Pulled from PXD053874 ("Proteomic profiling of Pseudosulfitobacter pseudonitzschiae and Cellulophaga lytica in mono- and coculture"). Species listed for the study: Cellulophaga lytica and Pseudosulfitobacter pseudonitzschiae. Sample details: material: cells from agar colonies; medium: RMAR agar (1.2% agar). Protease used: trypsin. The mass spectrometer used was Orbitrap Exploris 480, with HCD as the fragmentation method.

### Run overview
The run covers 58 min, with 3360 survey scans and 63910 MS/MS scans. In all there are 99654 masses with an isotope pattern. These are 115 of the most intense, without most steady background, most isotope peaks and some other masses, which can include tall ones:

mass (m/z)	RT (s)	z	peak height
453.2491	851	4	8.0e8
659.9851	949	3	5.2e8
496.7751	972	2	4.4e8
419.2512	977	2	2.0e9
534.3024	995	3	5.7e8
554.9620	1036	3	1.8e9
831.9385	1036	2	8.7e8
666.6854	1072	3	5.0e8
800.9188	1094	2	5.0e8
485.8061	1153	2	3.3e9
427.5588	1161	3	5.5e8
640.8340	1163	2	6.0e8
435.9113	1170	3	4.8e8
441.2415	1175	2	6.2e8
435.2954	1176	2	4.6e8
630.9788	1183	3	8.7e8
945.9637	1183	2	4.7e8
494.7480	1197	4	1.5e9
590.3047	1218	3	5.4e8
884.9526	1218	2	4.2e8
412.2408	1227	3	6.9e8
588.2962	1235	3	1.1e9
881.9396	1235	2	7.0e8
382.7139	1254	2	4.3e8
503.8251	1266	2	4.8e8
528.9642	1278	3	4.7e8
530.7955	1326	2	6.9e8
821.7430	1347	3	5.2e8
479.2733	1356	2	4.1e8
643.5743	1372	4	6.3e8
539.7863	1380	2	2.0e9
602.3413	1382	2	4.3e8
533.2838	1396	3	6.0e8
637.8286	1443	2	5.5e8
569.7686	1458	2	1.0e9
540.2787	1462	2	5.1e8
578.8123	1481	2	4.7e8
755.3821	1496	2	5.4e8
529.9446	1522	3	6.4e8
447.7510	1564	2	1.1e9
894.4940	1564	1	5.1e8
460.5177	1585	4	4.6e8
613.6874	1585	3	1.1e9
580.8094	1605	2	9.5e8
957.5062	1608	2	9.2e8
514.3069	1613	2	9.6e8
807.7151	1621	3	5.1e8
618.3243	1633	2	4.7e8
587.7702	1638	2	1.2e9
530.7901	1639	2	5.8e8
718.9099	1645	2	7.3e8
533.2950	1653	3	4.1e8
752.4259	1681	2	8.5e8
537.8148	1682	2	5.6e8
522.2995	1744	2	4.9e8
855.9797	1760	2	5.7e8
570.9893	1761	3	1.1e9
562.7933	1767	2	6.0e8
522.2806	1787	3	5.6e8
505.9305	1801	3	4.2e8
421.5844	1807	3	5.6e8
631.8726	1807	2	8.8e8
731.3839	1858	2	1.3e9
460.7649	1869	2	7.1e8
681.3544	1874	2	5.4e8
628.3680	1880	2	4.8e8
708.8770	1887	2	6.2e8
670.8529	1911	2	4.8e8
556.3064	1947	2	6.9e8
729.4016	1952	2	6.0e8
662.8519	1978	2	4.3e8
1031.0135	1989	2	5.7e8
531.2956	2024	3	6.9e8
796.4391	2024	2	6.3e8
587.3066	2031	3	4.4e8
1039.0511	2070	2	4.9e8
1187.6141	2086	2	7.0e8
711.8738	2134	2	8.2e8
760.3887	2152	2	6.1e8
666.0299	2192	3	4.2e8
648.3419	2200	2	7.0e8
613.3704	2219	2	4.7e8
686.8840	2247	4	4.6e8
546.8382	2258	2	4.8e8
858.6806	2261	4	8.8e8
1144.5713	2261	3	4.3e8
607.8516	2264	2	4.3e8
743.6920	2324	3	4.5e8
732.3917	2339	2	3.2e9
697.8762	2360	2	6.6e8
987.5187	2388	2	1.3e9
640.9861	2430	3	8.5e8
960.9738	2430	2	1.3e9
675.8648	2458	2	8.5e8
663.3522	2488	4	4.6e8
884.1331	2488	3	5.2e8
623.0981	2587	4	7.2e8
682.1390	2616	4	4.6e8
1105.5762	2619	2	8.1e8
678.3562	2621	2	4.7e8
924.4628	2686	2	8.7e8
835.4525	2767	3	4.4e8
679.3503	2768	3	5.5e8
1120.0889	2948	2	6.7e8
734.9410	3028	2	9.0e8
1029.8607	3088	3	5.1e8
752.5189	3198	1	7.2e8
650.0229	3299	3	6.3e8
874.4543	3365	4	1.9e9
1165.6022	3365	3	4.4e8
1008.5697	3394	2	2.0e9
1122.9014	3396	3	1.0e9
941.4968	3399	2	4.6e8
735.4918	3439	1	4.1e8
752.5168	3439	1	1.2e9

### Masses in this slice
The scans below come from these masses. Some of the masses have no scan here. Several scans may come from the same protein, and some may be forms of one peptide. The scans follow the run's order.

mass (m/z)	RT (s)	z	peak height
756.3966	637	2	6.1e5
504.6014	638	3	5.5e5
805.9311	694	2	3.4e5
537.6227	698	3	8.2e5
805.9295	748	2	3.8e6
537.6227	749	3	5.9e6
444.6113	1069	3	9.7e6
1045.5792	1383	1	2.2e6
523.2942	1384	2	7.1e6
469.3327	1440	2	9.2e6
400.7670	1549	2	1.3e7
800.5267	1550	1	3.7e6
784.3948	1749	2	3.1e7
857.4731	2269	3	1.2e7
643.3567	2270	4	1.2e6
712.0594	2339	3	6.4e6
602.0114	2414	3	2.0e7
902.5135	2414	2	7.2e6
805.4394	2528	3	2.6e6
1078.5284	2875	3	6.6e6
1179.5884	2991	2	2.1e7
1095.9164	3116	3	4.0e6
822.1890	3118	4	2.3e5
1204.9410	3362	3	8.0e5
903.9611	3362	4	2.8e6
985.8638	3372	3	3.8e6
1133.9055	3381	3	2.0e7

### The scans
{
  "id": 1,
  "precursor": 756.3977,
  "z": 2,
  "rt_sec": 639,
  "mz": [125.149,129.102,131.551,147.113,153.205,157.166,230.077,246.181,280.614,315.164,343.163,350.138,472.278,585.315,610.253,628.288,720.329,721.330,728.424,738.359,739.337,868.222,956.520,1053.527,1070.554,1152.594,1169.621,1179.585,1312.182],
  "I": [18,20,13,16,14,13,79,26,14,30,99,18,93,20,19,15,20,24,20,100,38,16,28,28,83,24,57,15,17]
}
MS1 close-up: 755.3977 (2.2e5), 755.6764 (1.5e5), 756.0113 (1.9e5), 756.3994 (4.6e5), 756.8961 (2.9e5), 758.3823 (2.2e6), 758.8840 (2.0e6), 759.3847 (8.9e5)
Suggested sequence: NDIVNNNQKPEVK - confident
Source protein: KpsF/GutQ family protein (Celly_0031, F0RFC4)
Marked peaks:
129.102 → y1-H2O
147.113 → y1
230.077 → b2
246.181 → y2
315.164 → a3
343.163 → b3
472.278 → y4
585.315 → y10++
728.424 → y6
956.520 → y8
1053.527 → y9-NH3
1070.554 → y9
1152.594 → y10-NH3
1169.621 → y10

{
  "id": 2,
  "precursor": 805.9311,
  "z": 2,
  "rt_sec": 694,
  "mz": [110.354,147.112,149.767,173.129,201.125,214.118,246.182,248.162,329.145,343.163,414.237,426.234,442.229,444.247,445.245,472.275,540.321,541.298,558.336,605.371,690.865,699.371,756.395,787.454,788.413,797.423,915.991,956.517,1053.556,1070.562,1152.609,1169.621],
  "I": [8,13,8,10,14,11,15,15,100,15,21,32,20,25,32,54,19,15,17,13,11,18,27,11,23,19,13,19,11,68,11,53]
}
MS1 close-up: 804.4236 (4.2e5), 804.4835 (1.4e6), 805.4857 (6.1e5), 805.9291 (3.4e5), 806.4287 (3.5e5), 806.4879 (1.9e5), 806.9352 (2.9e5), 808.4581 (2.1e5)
Against scan 1, the neutral mass is about 99.07 Da heavier. The peaks in common include that scan's y1, y2, y4, y8, y9 and y10. Moved by the same mass: that scan's b2 to 329.145 (b3 here), b3 to 442.229 (b4 here).
Suggested sequence: VNDIVNNNQKPEVK - confident
Source protein: KpsF/GutQ family protein (Celly_0031, F0RFC4)
Marked peaks:
147.112 → y1
214.118 → b2
246.182 → y2
329.145 → b3
343.163 → internal NDI
414.237 → a4
442.229 → b4
472.275 → y4
541.298 → b5
690.865 → y12-NH3++
699.371 → y12++
756.395 → y13++
797.423 → precursor-NH3++
956.517 → y8
1070.562 → y9
1152.609 → y10-NH3
1169.621 → y10

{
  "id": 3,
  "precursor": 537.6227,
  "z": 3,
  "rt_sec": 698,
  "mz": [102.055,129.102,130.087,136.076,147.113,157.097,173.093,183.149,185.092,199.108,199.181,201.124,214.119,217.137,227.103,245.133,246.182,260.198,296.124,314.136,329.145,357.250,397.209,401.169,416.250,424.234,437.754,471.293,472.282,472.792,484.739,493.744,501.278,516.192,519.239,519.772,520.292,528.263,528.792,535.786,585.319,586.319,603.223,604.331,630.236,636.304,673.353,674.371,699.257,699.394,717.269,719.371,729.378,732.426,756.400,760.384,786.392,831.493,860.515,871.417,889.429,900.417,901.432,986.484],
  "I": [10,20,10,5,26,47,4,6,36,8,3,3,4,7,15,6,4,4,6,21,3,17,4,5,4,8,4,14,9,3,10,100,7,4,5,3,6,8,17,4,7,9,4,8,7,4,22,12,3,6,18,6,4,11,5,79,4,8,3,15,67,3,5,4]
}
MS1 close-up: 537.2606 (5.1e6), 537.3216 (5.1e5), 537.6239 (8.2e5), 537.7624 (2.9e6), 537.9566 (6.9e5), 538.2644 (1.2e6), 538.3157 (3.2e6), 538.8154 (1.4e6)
Same neutral mass as scan 2, in a different charge state and at about the same time. Shared peaks include scan 2's b2, b3, y1, y2, y4 and y13++.
Suggested sequence: VNDIVNNNQKPEVK - fairly confident
Source protein: KpsF/GutQ family protein (Celly_0031, F0RFC4)
Marked peaks:
102.055 → immonium E
129.102 → y1-H2O
130.087 → y1-NH3
147.113 → y1
214.119 → b2
246.182 → y2
329.145 → b3
472.282 → y4
535.786 → y9++
585.319 → y10++
756.400 → y13++
Likely also present: SPESSDNPIK [z=2] - b2 185.092, y2 260.198, b3 314.136, y3 357.250, b4 401.169, y4 471.293, y5 586.319, b6 603.223, y6 673.353, b7 717.269, y7 760.384, y8 889.429, y9 986.484

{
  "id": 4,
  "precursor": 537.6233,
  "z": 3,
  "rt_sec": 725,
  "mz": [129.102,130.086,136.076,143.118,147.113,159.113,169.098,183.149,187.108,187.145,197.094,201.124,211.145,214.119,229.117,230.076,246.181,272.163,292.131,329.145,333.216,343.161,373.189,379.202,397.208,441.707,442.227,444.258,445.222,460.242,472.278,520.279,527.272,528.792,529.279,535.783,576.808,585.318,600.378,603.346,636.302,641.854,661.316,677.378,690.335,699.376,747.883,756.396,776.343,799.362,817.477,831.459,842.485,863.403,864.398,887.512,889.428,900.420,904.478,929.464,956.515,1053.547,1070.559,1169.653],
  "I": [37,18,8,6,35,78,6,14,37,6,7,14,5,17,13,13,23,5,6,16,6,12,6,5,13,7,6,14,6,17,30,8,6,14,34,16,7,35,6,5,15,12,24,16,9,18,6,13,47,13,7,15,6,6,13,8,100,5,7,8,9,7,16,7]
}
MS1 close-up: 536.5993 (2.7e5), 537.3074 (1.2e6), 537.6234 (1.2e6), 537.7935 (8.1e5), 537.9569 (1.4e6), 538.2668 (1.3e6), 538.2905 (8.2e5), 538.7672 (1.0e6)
The same neutral mass as scan 2, at another charge. Recurring here: scan 2's b4, y1, y2, y4, y8, y9, y12++ and y13++.
Suggested sequence: VNDIVNNNQKPEVK - confident
Source protein: KpsF/GutQ family protein (Celly_0031, F0RFC4)
Marked peaks:
129.102 → y1-H2O
130.086 → y1-NH3
147.113 → y1
197.094 → b2-NH3
214.119 → b2
246.181 → y2
329.145 → b3
343.161 → internal NDI
442.227 → b4
472.278 → y4
527.272 → y9-NH3++
535.783 → y9++
576.808 → y10-NH3++
585.318 → y10++
600.378 → y5
641.854 → y11++
699.376 → y12++
747.883 → y13-NH3++
756.396 → y13++
956.515 → y8
1070.559 → y9

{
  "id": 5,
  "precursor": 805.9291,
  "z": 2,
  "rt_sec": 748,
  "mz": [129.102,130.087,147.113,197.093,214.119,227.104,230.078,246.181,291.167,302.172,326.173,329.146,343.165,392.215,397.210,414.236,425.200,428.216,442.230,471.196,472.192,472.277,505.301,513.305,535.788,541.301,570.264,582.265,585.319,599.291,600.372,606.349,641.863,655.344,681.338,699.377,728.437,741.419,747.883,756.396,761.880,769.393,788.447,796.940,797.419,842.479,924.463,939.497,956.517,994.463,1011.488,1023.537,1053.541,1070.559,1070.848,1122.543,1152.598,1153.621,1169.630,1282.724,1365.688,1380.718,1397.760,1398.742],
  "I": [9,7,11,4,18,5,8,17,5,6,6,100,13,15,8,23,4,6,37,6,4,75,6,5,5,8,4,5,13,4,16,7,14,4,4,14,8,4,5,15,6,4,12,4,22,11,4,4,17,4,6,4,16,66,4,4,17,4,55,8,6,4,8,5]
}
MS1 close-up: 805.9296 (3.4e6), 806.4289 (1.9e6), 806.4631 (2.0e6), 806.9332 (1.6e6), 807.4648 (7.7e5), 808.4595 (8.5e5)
The same neutral mass as scan 3, at another charge. Recurring here: scan 3's b2, b3, y1, y2, y4, y9++, y10++ and y13++.
Suggested sequence: VNDIVNNNQKPEVK - confident
Source protein: KpsF/GutQ family protein (Celly_0031, F0RFC4)
Marked peaks:
129.102 → y1-H2O
130.087 → y1-NH3
147.113 → y1
197.093 → b2-NH3
214.119 → b2
227.104 → internal PE
230.078 → internal ND
246.181 → y2
326.173 → internal PEV
329.146 → b3
343.165 → internal NDI
414.236 → a4
425.200 → b4-NH3
442.230 → b4
471.196 → internal NNNQ
472.277 → y4
513.305 → a5
535.788 → y9++
541.301 → b5
585.319 → y10++
600.372 → y5
641.863 → y11++
655.344 → b6
699.377 → y12++
728.437 → y6
747.883 → y13-NH3++
756.396 → y13++
769.393 → b7
797.419 → precursor-NH3++
842.479 → y7
939.497 → y8-NH3
956.517 → y8
994.463 → b9-NH3
1011.488 → b9
1053.541 → y9-NH3
1070.559 → y9
1122.543 → b10-NH3
1152.598 → y10-NH3
1169.630 → y10
1282.724 → y11
1365.688 → b12
1380.718 → y12-NH3
1397.760 → y12

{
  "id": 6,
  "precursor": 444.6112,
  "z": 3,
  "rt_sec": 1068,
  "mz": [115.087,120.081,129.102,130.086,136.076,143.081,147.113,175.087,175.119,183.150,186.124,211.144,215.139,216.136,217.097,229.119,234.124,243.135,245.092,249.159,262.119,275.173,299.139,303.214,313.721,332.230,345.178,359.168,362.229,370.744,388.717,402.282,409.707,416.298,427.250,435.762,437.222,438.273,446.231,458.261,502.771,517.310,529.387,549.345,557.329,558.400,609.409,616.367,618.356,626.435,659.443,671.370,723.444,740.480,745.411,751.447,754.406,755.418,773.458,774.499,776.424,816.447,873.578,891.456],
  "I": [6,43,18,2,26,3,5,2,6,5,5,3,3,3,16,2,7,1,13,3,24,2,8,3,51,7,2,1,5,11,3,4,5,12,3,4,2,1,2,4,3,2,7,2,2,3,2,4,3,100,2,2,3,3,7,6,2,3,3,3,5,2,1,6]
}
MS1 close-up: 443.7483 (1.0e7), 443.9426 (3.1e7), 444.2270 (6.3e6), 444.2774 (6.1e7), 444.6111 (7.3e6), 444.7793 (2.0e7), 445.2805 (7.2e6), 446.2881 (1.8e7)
Suggested sequence: no peptide assigned
Some peaks fit a peptide that may have been co-isolated: SKEIVNTLIGKK [z=3] - y1 147.113, b2 216.136, y3 332.230, b3 345.178, b4 458.261, b5 557.329, y5 558.400, y6 659.443, b6 671.370

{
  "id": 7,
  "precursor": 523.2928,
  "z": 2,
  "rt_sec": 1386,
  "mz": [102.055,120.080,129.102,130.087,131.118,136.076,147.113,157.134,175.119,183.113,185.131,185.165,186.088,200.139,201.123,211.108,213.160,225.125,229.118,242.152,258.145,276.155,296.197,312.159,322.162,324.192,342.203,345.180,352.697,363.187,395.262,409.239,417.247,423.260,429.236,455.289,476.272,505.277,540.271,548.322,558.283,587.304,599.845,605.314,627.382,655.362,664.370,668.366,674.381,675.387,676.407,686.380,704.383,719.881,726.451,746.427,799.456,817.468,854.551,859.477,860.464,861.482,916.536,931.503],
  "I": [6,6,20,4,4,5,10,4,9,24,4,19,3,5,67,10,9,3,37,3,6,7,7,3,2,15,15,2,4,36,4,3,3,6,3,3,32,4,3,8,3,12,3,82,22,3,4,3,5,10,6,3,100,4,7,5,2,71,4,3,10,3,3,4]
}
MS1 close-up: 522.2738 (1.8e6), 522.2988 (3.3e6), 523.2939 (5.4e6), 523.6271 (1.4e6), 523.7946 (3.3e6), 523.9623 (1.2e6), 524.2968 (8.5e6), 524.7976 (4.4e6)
Suggested sequence: EVIVEISEK - confident
Source protein: KpsF/GutQ family protein (Celly_0031, F0RFC4)
Marked peaks:
102.055 → a1
129.102 → y1-H2O
130.087 → y1-NH3
147.113 → y1
185.165 → internal VI-CO
201.123 → a2
211.108 → b2-H2O
213.160 → internal VI
229.118 → b2
258.145 → y2-H2O
276.155 → y2
324.192 → b3-H2O
342.203 → b3
345.180 → y3-H2O
352.697 → y6++
363.187 → y3
409.239 → y7++
423.260 → b4-H2O
429.236 → internal VEIS
455.289 → internal IVEI
476.272 → y4
587.304 → y5-H2O
605.314 → y5
704.383 → y6
799.456 → y7-H2O
817.468 → y7
916.536 → y8

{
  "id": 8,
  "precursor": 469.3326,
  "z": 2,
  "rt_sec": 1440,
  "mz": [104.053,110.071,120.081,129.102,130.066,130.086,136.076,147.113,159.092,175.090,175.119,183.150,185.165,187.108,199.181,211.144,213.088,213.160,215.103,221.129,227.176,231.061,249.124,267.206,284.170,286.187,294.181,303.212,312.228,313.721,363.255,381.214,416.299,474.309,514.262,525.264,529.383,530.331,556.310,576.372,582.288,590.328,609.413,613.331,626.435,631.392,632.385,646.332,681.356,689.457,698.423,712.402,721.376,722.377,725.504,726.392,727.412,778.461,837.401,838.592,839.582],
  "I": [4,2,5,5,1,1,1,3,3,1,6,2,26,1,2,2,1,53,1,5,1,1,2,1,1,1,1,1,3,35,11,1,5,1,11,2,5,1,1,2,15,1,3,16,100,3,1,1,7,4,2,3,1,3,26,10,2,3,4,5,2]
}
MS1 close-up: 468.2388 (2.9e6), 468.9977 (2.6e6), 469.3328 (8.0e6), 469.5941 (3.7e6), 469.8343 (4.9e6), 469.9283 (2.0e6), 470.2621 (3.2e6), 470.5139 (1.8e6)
Suggested sequence: VLVPLIKR - confident
Source protein: KpsF/GutQ family protein (Celly_0031, F0RFC4)
Marked peaks:
175.119 → y1
183.150 → internal PL-CO
185.165 → a2
199.181 → internal LI-CO
211.144 → internal PL
213.160 → b2
227.176 → internal LI
286.187 → y2-NH3
303.212 → y2
312.228 → b3
313.721 → y5++
363.255 → y6++
416.299 → y3
529.383 → y4
609.413 → y5-NH3
626.435 → y5
725.504 → y6
838.592 → y7

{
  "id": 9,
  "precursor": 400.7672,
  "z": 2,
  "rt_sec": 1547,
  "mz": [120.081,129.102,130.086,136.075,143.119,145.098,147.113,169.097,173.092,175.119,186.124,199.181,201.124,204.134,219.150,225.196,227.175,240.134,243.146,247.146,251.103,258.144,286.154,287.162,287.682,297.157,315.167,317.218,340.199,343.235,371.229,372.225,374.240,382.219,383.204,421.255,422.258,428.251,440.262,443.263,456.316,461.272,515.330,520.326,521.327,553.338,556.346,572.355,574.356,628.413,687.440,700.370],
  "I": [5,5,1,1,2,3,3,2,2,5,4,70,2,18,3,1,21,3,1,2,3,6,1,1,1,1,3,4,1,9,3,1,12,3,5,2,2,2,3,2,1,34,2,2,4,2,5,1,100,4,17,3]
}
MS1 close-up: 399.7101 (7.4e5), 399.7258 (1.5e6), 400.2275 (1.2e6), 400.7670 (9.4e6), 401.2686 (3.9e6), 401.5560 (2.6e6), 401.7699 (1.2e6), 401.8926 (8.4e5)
Suggested sequence: LIISGIGK - confident
Source protein: KpsF/GutQ family protein (Celly_0031, F0RFC4)
Marked peaks:
129.102 → y1-H2O
130.086 → y1-NH3
147.113 → y1
186.124 → y2-H2O
199.181 → a2
201.124 → internal IS
204.134 → y2
227.175 → b2
240.134 → internal ISG-H2O
258.144 → internal ISG
287.682 → y6++
315.167 → internal SGIG
317.218 → y3
371.229 → internal IISG
374.240 → y4
443.263 → y5-H2O
461.272 → y5
556.346 → y6-H2O
574.356 → y6
687.440 → y7

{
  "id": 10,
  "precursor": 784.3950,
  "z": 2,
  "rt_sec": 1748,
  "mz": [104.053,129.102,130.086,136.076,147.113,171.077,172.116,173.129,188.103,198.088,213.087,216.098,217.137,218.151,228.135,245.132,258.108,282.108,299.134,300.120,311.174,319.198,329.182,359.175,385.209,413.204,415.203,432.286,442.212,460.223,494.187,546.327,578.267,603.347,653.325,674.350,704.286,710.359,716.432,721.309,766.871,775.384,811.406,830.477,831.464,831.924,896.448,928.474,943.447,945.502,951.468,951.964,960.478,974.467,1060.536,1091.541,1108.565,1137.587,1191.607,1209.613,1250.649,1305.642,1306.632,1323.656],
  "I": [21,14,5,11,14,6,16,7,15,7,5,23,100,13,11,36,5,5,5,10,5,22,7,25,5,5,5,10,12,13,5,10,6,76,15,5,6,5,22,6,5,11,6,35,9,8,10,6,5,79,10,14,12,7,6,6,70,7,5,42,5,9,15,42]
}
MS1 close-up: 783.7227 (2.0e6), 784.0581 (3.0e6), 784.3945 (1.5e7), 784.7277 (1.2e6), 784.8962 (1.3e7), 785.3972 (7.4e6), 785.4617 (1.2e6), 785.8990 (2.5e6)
Suggested sequence: MLNTYDNIGNLTAK - confident
Source protein: KpsF/GutQ family protein (Celly_0031, F0RFC4)
Marked peaks:
104.053 → immonium M
129.102 → y1-H2O
130.086 → y1-NH3
136.076 → immonium Y
147.113 → y1
188.103 → internal NT-CO
198.088 → internal NT-H2O
216.098 → internal NT
217.137 → a2
218.151 → y2
228.135 → internal LN
245.132 → b2
311.174 → internal LNT-H2O
319.198 → y3
329.182 → internal LNT
359.175 → b3
432.286 → y4
442.212 → b4-H2O
460.223 → b4
494.187 → internal NTYD
546.327 → y5
603.347 → y6
653.325 → y12-H2O++
710.359 → y13-NH3++
716.432 → y7
775.384 → precursor-H2O++
830.477 → y8
928.474 → y9-NH3
945.502 → y9
1091.541 → y10-NH3
1108.565 → y10
1191.607 → y11-H2O
1209.613 → y11
1305.642 → y12-H2O
1306.632 → y12-NH3
1323.656 → y12

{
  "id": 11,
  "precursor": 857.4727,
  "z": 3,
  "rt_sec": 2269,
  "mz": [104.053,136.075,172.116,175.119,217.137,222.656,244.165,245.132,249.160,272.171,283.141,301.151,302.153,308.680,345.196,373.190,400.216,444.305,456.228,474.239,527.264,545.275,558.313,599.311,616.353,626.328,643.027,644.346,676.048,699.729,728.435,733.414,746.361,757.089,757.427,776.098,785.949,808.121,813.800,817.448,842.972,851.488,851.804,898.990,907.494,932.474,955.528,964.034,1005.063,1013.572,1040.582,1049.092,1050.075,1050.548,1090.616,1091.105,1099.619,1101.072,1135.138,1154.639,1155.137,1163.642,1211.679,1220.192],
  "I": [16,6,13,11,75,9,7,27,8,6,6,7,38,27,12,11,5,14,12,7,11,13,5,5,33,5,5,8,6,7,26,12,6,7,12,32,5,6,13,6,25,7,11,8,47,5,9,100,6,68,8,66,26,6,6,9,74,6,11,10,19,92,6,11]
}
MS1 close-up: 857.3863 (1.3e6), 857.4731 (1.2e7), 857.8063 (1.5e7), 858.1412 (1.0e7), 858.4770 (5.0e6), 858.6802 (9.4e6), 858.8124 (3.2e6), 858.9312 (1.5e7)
Suggested sequence: MLGATAVLENDKVIGIITDGDIRR - confident
Source protein: KpsF/GutQ family protein (Celly_0031, F0RFC4)
Marked peaks:
104.053 → immonium M
175.119 → y1
217.137 → a2
222.656 → y3++
245.132 → b2
301.151 → internal GATA
302.153 → b3
308.680 → y5++
345.196 → a4
373.190 → b4
444.305 → y3
456.228 → b5-H2O
474.239 → b5
527.264 → b6-H2O
545.275 → b6
558.313 → y10++
616.353 → y5
626.328 → b7-H2O
644.346 → b7
728.435 → y13++
757.089 → y21+++
757.427 → b8
776.098 → y22+++
785.949 → y14++
842.972 → y15++
851.804 → precursor-NH3+++
907.494 → y16++
955.528 → y17-NH3++
964.034 → y17++
1005.063 → y18-NH3++
1013.572 → y18++
1040.582 → y9-H2O
1049.092 → y19++
1090.616 → y20-H2O++
1091.105 → y20-NH3++
1099.619 → y20++
1135.138 → y21++
1154.639 → y22-H2O++
1155.137 → y22-NH3++
1163.642 → y22++
1211.679 → y11-NH3
1220.192 → y23++

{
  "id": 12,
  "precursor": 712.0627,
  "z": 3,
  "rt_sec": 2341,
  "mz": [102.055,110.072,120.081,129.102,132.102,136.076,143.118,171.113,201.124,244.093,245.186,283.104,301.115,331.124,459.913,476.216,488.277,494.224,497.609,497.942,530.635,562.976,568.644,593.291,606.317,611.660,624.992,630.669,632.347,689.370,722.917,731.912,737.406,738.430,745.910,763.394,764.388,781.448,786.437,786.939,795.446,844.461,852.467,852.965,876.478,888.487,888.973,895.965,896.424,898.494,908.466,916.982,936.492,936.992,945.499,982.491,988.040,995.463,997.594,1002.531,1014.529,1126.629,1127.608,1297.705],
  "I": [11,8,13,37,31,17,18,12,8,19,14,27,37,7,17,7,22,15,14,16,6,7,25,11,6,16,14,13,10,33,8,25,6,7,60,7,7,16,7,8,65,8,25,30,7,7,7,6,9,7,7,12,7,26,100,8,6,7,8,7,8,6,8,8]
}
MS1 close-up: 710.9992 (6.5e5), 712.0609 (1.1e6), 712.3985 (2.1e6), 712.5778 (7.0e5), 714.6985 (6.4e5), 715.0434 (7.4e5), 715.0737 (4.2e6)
Suggested sequence: DSKYVGLLHLHNLVNEGIL - confident
Source protein: KpsF/GutQ family protein (Celly_0031, F0RFC4)
Marked peaks:
102.055 → immonium E
110.072 → immonium H
132.102 → y1
136.076 → immonium Y
143.118 → internal GL-CO
171.113 → internal GL
244.093 → internal NE
245.186 → y2
283.104 → internal NEG-H2O
301.115 → internal NEG
476.216 → b4-H2O
494.224 → b4
593.291 → b5
632.347 → b11++
689.370 → b12++
737.406 → b13-NH3++
745.910 → b13++
763.394 → b7
786.437 → b14-H2O++
786.939 → b14-NH3++
795.446 → b14++
852.467 → b15++
852.965 → b15++ M+1
876.478 → b8
908.466 → b16-NH3++
916.982 → b16++
936.492 → b17-H2O++
936.992 → b17-NH3++
945.499 → b17++
1126.629 → b10

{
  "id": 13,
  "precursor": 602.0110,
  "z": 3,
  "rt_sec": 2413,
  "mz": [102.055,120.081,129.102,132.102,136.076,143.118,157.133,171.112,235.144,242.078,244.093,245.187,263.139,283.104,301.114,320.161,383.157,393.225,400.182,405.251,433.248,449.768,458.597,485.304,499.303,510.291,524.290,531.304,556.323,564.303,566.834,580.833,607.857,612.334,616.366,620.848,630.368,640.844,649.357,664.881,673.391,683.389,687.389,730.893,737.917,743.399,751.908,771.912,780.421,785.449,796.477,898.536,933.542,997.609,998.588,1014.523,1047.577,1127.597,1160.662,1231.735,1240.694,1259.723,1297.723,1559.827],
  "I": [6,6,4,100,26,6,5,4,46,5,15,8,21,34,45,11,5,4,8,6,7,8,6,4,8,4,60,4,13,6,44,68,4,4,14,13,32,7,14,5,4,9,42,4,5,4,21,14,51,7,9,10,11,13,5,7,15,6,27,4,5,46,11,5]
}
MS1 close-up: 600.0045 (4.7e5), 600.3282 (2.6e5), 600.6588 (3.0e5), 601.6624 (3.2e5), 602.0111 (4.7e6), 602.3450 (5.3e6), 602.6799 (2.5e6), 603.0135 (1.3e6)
Compared with scan 12, this peptide measures about 330.16 Da lighter. Shared peaks include scan 12's y1 and y2. Shifted by that mass, divided by the ion's charge: that scan's b5 to 263.139 (b2 here), b7 to 433.248 (b4 here), b10 to 796.477 (b7 here), b12++ to 524.290 (b9++ here), b13++ to 580.833 (b10++ here).
Suggested sequence: YVGLLHLHNLVNEGIL - confident
Source protein: KpsF/GutQ family protein (Celly_0031, F0RFC4)
Marked peaks:
102.055 → immonium E
132.102 → y1
136.076 → immonium Y
143.118 → internal GL-CO
171.112 → internal GL
235.144 → a2
244.093 → internal NE
245.187 → y2
263.139 → b2
283.104 → internal NEG-H2O
301.114 → internal NEG
320.161 → b3
400.182 → internal VNEG
405.251 → a4
433.248 → b4
524.290 → b9++
580.833 → b10++
620.848 → y11-H2O++
630.368 → b11++
683.389 → b6
687.389 → b12++
743.399 → b13-NH3++
751.908 → b13++
771.912 → b14-NH3++
780.421 → b14++
796.477 → b7
933.542 → b8
1047.577 → b9
1160.662 → b10
1231.735 → a11
1240.694 → y11-H2O
1259.723 → b11
1559.827 → b14

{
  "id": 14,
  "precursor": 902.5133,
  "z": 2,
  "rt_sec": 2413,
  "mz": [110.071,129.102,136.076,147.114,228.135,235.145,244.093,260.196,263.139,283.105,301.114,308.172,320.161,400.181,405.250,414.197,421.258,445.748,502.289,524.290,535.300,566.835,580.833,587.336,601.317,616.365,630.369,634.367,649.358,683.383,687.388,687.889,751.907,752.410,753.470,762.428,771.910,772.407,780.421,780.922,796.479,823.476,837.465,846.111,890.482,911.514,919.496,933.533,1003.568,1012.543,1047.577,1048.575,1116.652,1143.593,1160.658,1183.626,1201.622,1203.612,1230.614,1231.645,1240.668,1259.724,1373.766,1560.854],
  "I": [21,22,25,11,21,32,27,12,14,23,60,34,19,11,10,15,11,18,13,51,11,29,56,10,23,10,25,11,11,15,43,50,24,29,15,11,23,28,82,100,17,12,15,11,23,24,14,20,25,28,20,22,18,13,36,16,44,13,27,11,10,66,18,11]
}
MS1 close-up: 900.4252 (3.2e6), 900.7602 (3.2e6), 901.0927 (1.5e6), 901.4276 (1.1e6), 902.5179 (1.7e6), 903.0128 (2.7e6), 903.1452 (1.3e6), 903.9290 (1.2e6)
The same neutral mass as scan 13, at another charge and at about the same time. Shared peaks include that scan's b9++, b10, b10++, b11, b11++, b12++, b13++ and b14++.
Suggested sequence: YVGLLHLHNLVNEGIL - confident
Source protein: KpsF/GutQ family protein (Celly_0031, F0RFC4)
Marked peaks:
110.071 → immonium H
136.076 → immonium Y
235.145 → a2
263.139 → b2
283.105 → internal NEG-H2O
301.114 → internal NEG
320.161 → b3
400.181 → internal VNEG
414.197 → internal NEGI
524.290 → b9++
580.833 → b10++
630.369 → b11++
683.383 → b6
687.388 → b12++
687.889 → b12++ M+1
751.907 → b13++
752.410 → b13++ M+1
771.910 → b14-NH3++
772.407 → b14-NH3++ M+1
780.421 → b14++
780.922 → b14++ M+1
796.479 → b7
933.533 → b8
1047.577 → b9
1048.575 → b9 M+1
1160.658 → b10
1240.668 → y11-H2O
1259.724 → b11
1373.766 → b12
Likely also present: VAHINVQQLLQEMPAMKQADAELK [z=3] - y1 147.114, y2 260.196, b3 308.172, b4 421.258, b5 535.300, b6 634.367, b7 762.428, b8 890.482, b9 1003.568, b10 1116.652, y11 1201.622

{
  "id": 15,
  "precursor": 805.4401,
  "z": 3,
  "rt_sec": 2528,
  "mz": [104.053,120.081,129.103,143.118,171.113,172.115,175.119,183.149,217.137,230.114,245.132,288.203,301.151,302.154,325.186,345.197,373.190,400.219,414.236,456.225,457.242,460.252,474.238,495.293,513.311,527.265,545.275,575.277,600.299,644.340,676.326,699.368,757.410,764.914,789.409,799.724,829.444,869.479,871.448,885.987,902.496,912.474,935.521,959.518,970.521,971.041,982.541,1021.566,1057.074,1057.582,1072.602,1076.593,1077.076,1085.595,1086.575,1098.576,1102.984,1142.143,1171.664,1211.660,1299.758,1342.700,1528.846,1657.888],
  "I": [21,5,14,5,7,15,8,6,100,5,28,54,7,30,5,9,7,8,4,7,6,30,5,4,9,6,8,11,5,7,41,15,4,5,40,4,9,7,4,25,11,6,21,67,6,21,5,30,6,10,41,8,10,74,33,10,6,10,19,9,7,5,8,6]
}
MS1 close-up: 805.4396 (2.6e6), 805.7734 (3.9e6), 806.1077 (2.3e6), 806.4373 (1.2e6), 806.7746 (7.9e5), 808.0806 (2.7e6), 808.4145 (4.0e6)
Against scan 11, the neutral mass is about 156.10 Da lighter. Shared peaks include scan 11's b2, b3, b4, b5, b6, b7 and y1. Shifted by that mass, divided by the ion's charge: that scan's y3 to 288.203 (y2 here), y5 to 460.252 (y4 here), y15++ to 764.914 (y14++ here), y16++ to 829.444 (y15++ here), y17++ to 885.987 (y16++ here).
Suggested sequence: MLGATAVLENDKVIGIITDGDIR - confident
Source protein: KpsF/GutQ family protein (Celly_0031, F0RFC4)
Marked peaks:
104.053 → immonium M
143.118 → internal LG-CO
171.113 → internal LG
175.119 → y1
217.137 → a2
230.114 → internal GAT
245.132 → b2
288.203 → y2
301.151 → internal GATA
302.154 → b3
345.197 → a4
373.190 → b4
456.225 → b5-H2O
457.242 → internal NDKV
460.252 → y4
474.238 → b5
527.265 → b6-H2O
545.275 → b6
575.277 → y5
644.340 → b7
676.326 → y6
764.914 → y14++
789.409 → y7
829.444 → y15++
885.987 → y16++
902.496 → y8
935.521 → y17++
959.518 → y9
971.041 → y18++
1021.566 → y19++
1057.074 → y20++
1057.582 → y20++ M+1
1072.602 → y10
1076.593 → y21-H2O++
1077.076 → y21-NH3++
1085.595 → y21++
1142.143 → y22++
1171.664 → y11
1299.758 → y12
1342.700 → b13
1528.846 → y14
1657.888 → y15

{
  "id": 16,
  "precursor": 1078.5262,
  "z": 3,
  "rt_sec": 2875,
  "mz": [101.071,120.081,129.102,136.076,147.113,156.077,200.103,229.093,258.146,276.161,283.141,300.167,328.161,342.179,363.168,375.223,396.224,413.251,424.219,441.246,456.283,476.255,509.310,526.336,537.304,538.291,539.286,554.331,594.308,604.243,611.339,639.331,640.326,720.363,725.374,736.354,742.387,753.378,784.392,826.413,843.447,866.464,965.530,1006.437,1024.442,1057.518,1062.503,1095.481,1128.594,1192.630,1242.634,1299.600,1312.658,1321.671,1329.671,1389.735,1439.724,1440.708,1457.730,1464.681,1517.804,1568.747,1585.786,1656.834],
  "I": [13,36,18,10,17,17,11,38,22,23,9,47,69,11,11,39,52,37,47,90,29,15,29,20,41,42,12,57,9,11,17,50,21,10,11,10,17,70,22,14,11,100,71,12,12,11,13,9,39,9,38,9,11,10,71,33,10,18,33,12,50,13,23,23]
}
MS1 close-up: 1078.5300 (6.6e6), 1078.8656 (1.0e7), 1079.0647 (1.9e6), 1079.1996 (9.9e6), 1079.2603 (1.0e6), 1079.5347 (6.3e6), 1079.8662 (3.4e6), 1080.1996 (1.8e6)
Suggested sequence: GGNVLIGMTGNTDSFLAQQSNYVLNTYVEK - fairly confident
Source protein: KpsF/GutQ family protein (Celly_0031, F0RFC4)
Marked peaks:
101.071 → immonium Q
120.081 → immonium F
129.102 → y1-H2O
136.076 → immonium Y
147.113 → y1
200.103 → internal AQ
229.093 → b3
258.146 → y2-H2O
300.167 → a4
328.161 → b4
375.223 → y3
413.251 → a5
424.219 → b5-NH3
441.246 → b5
526.336 → a6
537.304 → b6-NH3
538.291 → y4
554.331 → b6
639.331 → y5
720.363 → y12-H2O++
725.374 → b8-NH3
736.354 → y6-NH3
742.387 → b8
753.378 → y6
784.392 → y13-H2O++
826.413 → b9-NH3
843.447 → b9
866.464 → y7
965.530 → y8
1128.594 → y9
1242.634 → y10
1299.600 → b14-H2O
1329.671 → y11
1439.724 → y12-H2O
1440.708 → y12-NH3
1457.730 → y12
1464.681 → b15
1568.747 → y13-NH3
1585.786 → y13
1656.834 → y14

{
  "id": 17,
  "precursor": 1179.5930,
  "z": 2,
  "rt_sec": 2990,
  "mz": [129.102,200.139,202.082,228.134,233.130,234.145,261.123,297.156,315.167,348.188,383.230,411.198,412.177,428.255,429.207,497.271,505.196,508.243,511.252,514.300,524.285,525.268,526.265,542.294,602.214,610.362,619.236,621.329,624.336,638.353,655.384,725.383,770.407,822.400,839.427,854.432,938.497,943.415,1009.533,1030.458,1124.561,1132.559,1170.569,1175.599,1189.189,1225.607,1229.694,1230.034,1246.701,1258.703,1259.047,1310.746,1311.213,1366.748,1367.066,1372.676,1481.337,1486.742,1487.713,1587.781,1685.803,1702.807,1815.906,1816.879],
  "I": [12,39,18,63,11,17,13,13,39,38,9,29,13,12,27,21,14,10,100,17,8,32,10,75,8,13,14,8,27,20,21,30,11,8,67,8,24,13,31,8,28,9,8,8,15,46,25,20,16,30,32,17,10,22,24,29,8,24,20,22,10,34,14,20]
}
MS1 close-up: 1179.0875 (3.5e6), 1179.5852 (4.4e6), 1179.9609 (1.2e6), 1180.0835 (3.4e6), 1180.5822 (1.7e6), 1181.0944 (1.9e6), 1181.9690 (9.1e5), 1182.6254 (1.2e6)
Suggested sequence: NLSNLLDTNFTDAVNTIYNSK as its M+1 isotope - confident
Source protein: KpsF/GutQ family protein (Celly_0031, F0RFC4)
Marked peaks:
129.102 → y1-H2O
200.139 → a2
202.082 → internal SN
228.134 → b2
234.145 → y2
297.156 → b3-H2O
315.167 → b3
348.188 → y3
411.198 → b4-H2O
429.207 → b4
511.252 → y4
514.300 → a5
524.285 → b5-H2O
525.268 → b5-NH3
542.294 → b5
624.336 → y5
638.353 → b6-NH3
655.384 → b6
725.383 → y6
770.407 → b7
822.400 → y7-NH3
839.427 → y7
854.432 → b8-NH3
938.497 → y8
1009.533 → y9
1124.561 → y10
1132.559 → b10
1170.569 → precursor-NH3++
1225.607 → y11
1372.676 → y12
1587.781 → y14
1702.807 → y15

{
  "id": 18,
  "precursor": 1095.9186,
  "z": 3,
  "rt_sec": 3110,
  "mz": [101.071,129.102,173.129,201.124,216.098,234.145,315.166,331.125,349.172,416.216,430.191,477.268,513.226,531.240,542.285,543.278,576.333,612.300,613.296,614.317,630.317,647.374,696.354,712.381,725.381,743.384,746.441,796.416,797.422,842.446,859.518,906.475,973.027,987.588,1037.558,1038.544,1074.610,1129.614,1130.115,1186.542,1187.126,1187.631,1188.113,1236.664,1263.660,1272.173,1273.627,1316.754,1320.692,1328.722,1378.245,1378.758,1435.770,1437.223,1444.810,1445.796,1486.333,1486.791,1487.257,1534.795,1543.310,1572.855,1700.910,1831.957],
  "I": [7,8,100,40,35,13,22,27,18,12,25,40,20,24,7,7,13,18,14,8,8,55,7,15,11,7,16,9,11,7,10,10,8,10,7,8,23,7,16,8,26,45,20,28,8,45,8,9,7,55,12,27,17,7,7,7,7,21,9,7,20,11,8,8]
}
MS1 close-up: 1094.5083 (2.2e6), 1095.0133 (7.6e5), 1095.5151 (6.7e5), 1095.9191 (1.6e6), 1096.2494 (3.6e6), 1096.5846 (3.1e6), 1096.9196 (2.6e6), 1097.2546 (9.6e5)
Suggested sequence: TVNTDVLAVDALELMQQQEISQLVAVKDSK - confident
Source protein: KpsF/GutQ family protein (Celly_0031, F0RFC4)
Marked peaks:
101.071 → immonium Q
129.102 → y1-H2O
173.129 → a2
201.124 → b2
216.098 → internal NT
234.145 → y2
315.166 → b3
331.125 → internal NTD
349.172 → y3
416.216 → b4
430.191 → internal VNTD
477.268 → y4
513.226 → b5-H2O
531.240 → b5
576.333 → y5
612.300 → b6-H2O
630.317 → b6
647.374 → y6
725.381 → b7-H2O
743.384 → b7
746.441 → y7
796.416 → b8-H2O
842.446 → y15-NH3++
859.518 → y8
973.027 → y17++
987.588 → y9
1037.558 → y18++
1074.610 → y10
1129.614 → y20++
1130.115 → y20++ M+1
1187.126 → y21++
1187.631 → y21++ M+1
1236.664 → y22++
1263.660 → y23-NH3++
1272.173 → y23++
1316.754 → y12
1328.722 → y24++
1378.245 → y25++
1378.758 → y25++ M+1
1435.770 → y26++
1444.810 → y13
1534.795 → y28-NH3++
1543.310 → y28++
1572.855 → y14
1700.910 → y15
1831.957 → y16

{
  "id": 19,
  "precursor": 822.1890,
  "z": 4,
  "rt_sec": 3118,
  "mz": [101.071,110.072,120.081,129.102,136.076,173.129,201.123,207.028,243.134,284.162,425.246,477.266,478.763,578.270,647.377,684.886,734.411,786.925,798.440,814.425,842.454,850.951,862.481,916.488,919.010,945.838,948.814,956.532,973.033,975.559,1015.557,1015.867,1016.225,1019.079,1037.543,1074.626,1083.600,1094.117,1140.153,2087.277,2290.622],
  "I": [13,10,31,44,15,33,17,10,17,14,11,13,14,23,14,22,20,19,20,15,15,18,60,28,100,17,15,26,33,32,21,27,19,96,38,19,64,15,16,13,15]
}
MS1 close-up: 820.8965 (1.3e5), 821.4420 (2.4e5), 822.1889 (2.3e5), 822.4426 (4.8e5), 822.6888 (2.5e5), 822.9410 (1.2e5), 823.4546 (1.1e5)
Same neutral mass as scan 18, at another charge and at about the same time. Recurring here: that scan's b2, y4, y6, y10, y17++ and y18++.
Suggested sequence: TVNTDVLAVDALELMQQQEISQLVAVKDSK - fairly confident
Source protein: KpsF/GutQ family protein (Celly_0031, F0RFC4)
Marked peaks:
101.071 → immonium Q
129.102 → y1-H2O
173.129 → a2
201.123 → b2
477.266 → y4
647.377 → y6
786.925 → y14++
814.425 → b8
842.454 → y15-NH3++
850.951 → y15++
916.488 → y16++
973.033 → y17++
1037.543 → y18++
1074.626 → y10

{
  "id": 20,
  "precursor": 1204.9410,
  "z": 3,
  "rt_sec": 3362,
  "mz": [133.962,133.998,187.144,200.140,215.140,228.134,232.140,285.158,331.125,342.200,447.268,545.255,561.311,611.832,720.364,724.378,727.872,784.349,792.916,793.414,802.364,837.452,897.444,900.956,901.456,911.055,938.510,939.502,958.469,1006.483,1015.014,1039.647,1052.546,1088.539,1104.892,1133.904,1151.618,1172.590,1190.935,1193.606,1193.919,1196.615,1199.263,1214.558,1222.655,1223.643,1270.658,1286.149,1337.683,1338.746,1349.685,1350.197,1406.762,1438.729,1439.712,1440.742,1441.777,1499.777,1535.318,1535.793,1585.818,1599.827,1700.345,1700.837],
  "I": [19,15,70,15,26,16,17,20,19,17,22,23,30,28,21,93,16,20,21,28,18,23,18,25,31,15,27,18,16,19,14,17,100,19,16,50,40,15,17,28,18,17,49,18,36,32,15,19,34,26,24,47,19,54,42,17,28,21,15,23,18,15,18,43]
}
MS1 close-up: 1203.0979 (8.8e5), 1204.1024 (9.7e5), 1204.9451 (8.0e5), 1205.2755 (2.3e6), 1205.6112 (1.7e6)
Suggested sequence: TISNEADAIKNLSNLLDTNFTDAVNTIYNSKGR - confident
Source protein: KpsF/GutQ family protein (Celly_0031, F0RFC4)
Marked peaks:
187.144 → a2
200.140 → internal NL-CO
215.140 → b2
228.134 → internal NL
232.140 → y2
285.158 → internal AVN
331.125 → internal SNE
342.200 → internal LLD
447.268 → y4
545.255 → b5
561.311 → y5
611.832 → y11++
724.378 → y6
727.872 → b14-NH3++
784.349 → b8-H2O
792.916 → b15++
793.414 → y14++
802.364 → b8
837.452 → y7
897.444 → b9-H2O
900.956 → y16++
901.456 → y16++ M+1
938.510 → y8
958.469 → y17++
1006.483 → y18-NH3++
1015.014 → y18++
1052.546 → y9
1151.618 → y10
1199.263 → precursor-NH3+++
1222.655 → y11
1270.658 → b12
1337.683 → y12
1349.685 → y24++
1350.197 → y24++ M+1
1438.729 → y13
1441.777 → y26++
1585.818 → y14

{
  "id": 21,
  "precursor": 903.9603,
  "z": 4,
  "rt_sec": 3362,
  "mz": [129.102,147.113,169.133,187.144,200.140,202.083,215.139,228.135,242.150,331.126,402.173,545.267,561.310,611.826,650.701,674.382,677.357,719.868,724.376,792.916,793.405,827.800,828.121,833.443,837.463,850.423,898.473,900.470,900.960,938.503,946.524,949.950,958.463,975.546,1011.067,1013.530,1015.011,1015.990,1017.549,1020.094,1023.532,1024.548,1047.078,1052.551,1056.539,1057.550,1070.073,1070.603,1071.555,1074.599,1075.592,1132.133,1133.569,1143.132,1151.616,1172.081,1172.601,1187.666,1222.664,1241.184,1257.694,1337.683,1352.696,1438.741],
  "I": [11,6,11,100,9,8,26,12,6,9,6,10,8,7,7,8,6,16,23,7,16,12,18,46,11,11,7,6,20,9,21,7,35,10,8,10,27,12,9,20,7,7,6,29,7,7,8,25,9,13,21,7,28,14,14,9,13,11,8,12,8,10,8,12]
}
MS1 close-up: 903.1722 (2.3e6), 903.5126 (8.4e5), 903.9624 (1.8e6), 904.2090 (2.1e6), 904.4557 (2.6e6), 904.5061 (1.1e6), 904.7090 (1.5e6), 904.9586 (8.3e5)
The same neutral mass as scan 20, in a different charge state and at about the same time. Recurring here: scan 20's y11, y11++, y12, y13, y14++, y16++, y17++ and y18++.
Suggested sequence: TISNEADAIKNLSNLLDTNFTDAVNTIYNSKGR - confident
Source protein: KpsF/GutQ family protein (Celly_0031, F0RFC4)
Marked peaks:
187.144 → a2
200.140 → internal NL-CO
202.083 → internal SN
215.139 → b2
228.135 → internal NL
331.126 → internal SNE
545.267 → b5
561.310 → y5
611.826 → y11++
719.868 → y13++
724.376 → y6
792.916 → b15++
793.405 → y14++
837.463 → y7
850.423 → y15++
898.473 → b17-NH3++
900.960 → y16++
938.503 → y8
949.950 → y17-NH3++
958.463 → y17++
1015.011 → y18++
1023.532 → y28+++
1052.551 → y9
1071.555 → y19++
1133.569 → y31+++
1151.616 → y10
1172.081 → y21++
1222.664 → y11
1337.683 → y12
1438.741 → y13

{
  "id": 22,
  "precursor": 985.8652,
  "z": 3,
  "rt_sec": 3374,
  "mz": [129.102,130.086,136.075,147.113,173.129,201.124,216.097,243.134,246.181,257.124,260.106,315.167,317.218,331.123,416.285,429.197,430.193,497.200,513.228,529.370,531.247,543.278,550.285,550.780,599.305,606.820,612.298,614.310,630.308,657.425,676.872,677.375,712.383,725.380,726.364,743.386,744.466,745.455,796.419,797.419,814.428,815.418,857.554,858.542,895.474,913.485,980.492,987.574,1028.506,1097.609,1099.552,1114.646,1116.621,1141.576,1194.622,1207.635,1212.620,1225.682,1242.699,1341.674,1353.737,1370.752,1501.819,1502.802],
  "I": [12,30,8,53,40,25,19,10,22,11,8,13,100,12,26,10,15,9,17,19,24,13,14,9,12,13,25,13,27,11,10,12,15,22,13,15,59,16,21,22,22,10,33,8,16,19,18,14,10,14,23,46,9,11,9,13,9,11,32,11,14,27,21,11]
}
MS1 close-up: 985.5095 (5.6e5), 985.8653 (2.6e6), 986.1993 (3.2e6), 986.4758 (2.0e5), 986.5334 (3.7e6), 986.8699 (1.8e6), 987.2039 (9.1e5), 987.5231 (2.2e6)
Against scan 19, the neutral mass is about 330.15 Da lighter. Shared peaks include scan 19's b2 and b8. Moved by the same mass: that scan's y4 to 147.113 (y1 here), y6 to 317.218 (y3 here), y10 to 744.466 (y7 here).
Suggested sequence: TVNTDVLAVDALELMQQQEISQLVAVK - confident
Source protein: KpsF/GutQ family protein (Celly_0031, F0RFC4)
Marked peaks:
129.102 → y1-H2O
130.086 → y1-NH3
147.113 → y1
173.129 → a2
201.124 → b2
216.097 → internal NT
243.134 → internal LE
246.181 → y2
257.124 → internal QQ
260.106 → internal MQ
315.167 → b3
317.218 → y3
331.123 → internal NTD
416.285 → y4
429.197 → internal DALE
430.193 → internal VNTD
513.228 → b5-H2O
529.370 → y5
531.247 → b5
612.298 → b6-H2O
630.308 → b6
657.425 → y6
676.872 → y12-H2O++
677.375 → y12-NH3++
725.380 → b7-H2O
726.364 → b7-NH3
743.386 → b7
744.466 → y7
796.419 → b8-H2O
797.419 → b8-NH3
814.428 → b8
857.554 → y8
895.474 → b9-H2O
913.485 → b9
1028.506 → b10
1097.609 → y10-NH3
1099.552 → b11
1114.646 → y10
1194.622 → b12-H2O
1225.682 → y11-NH3
1242.699 → y11
1341.674 → b13
1353.737 → y12-NH3
1370.752 → y12
1501.819 → y13

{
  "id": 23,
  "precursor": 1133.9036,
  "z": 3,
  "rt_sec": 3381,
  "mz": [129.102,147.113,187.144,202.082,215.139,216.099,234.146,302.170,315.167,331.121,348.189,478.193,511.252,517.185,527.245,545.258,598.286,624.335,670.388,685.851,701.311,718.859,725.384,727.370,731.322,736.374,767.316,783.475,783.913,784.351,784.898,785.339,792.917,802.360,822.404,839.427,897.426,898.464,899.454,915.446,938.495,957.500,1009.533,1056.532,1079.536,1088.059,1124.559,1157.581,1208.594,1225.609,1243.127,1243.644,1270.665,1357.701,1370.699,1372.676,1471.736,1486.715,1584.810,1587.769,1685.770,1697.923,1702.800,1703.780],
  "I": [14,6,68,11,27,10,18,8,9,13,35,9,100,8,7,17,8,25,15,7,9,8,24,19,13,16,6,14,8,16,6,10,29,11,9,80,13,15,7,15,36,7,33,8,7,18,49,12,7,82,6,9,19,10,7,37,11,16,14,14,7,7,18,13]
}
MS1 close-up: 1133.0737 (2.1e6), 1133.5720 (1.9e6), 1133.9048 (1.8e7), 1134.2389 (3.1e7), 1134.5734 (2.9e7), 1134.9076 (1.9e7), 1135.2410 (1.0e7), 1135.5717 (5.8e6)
Against scan 20, this peptide measures about 213.11 Da lighter. Recurring here: that scan's b2, b5, b8, b12 and b15++. Moved by the same mass: scan 20's y5 to 348.189 (y3 here), y7 to 624.335 (y5 here), y8 to 725.384 (y6 here), y9 to 839.427 (y7 here), y10 to 938.495 (y8 here).
Suggested sequence: TISNEADAIKNLSNLLDTNFTDAVNTIYNSK - confident
Source protein: KpsF/GutQ family protein (Celly_0031, F0RFC4)
Marked peaks:
129.102 → y1-H2O
147.113 → y1
187.144 → a2
202.082 → internal SN
215.139 → b2
216.099 → internal TN
234.146 → y2
302.170 → b3
315.167 → internal ISN
348.189 → y3
478.193 → internal DTNF
511.252 → y4
527.245 → b5-H2O
545.258 → b5
598.286 → b6-H2O
624.335 → y5
725.384 → y6
727.370 → b14-H2O++
731.322 → b7
736.374 → b14++
783.913 → b15-H2O++
784.351 → b8-H2O
785.339 → b8-NH3
792.917 → b15++
802.360 → b8
822.404 → y7-NH3
839.427 → y7
897.426 → b9-H2O
898.464 → b17-NH3++
915.446 → b9
938.495 → y8
957.500 → b18++
1009.533 → y9
1079.536 → b20-NH3++
1088.059 → b20++
1124.559 → y10
1157.581 → b11
1225.609 → y11
1243.127 → y22++
1270.665 → b12
1357.701 → b13
1372.676 → y12
1471.736 → b14
1486.715 → y13
1587.769 → y14
1685.770 → y15-NH3
1697.923 → b16
1702.800 → y15

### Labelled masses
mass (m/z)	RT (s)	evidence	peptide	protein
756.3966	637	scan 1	NDIVNNNQKPEVK	KpsF/GutQ family protein (F0RFC4)
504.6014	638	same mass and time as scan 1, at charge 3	NDIVNNNQKPEVK	KpsF/GutQ family protein (F0RFC4)
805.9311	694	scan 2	VNDIVNNNQKPEVK	KpsF/GutQ family protein (F0RFC4)
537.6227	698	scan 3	VNDIVNNNQKPEVK	KpsF/GutQ family protein (F0RFC4)
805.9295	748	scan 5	VNDIVNNNQKPEVK	KpsF/GutQ family protein (F0RFC4)
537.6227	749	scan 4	VNDIVNNNQKPEVK	KpsF/GutQ family protein (F0RFC4)
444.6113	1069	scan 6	not assigned	-
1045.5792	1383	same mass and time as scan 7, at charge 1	EVIVEISEK	KpsF/GutQ family protein (F0RFC4)
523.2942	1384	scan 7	EVIVEISEK	KpsF/GutQ family protein (F0RFC4)
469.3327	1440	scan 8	VLVPLIKR	KpsF/GutQ family protein (F0RFC4)
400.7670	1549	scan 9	LIISGIGK	KpsF/GutQ family protein (F0RFC4)
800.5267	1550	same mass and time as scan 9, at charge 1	LIISGIGK	KpsF/GutQ family protein (F0RFC4)
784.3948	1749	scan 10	MLNTYDNIGNLTAK	KpsF/GutQ family protein (F0RFC4)
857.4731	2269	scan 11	MLGATAVLENDKVIGIITDGDIRR	KpsF/GutQ family protein (F0RFC4)
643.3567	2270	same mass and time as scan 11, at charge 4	MLGATAVLENDKVIGIITDGDIRR	KpsF/GutQ family protein (F0RFC4)
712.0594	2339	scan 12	DSKYVGLLHLHNLVNEGIL	KpsF/GutQ family protein (F0RFC4)
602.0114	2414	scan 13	YVGLLHLHNLVNEGIL	KpsF/GutQ family protein (F0RFC4)
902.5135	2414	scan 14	YVGLLHLHNLVNEGIL	KpsF/GutQ family protein (F0RFC4)
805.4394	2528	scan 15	MLGATAVLENDKVIGIITDGDIR	KpsF/GutQ family protein (F0RFC4)
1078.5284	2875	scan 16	GGNVLIGMTGNTDSFLAQQSNYVLNTYVEK	KpsF/GutQ family protein (F0RFC4)
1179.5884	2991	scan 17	NLSNLLDTNFTDAVNTIYNSK as its M+1 isotope	KpsF/GutQ family protein (F0RFC4)
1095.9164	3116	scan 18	TVNTDVLAVDALELMQQQEISQLVAVKDSK	KpsF/GutQ family protein (F0RFC4)
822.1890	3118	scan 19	TVNTDVLAVDALELMQQQEISQLVAVKDSK	KpsF/GutQ family protein (F0RFC4)
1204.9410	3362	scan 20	TISNEADAIKNLSNLLDTNFTDAVNTIYNSKGR	KpsF/GutQ family protein (F0RFC4)
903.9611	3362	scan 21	TISNEADAIKNLSNLLDTNFTDAVNTIYNSKGR	KpsF/GutQ family protein (F0RFC4)
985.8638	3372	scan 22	TVNTDVLAVDALELMQQQEISQLVAVK	KpsF/GutQ family protein (F0RFC4)
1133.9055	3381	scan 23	TISNEADAIKNLSNLLDTNFTDAVNTIYNSK	KpsF/GutQ family protein (F0RFC4)

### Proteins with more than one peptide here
- Scans 1, 2, 3, 4, 5, 7, 8, 9, 10, 11, 12, 13, 14, 15, 16, 17, 18, 19, 20, 21, 22 and 23: 16 peptides of KpsF/GutQ family protein (Celly_0031, F0RFC4). These scans cover residues 14-54, 109-146, 201-214, 221-267 and 276-321 of its 321 residues.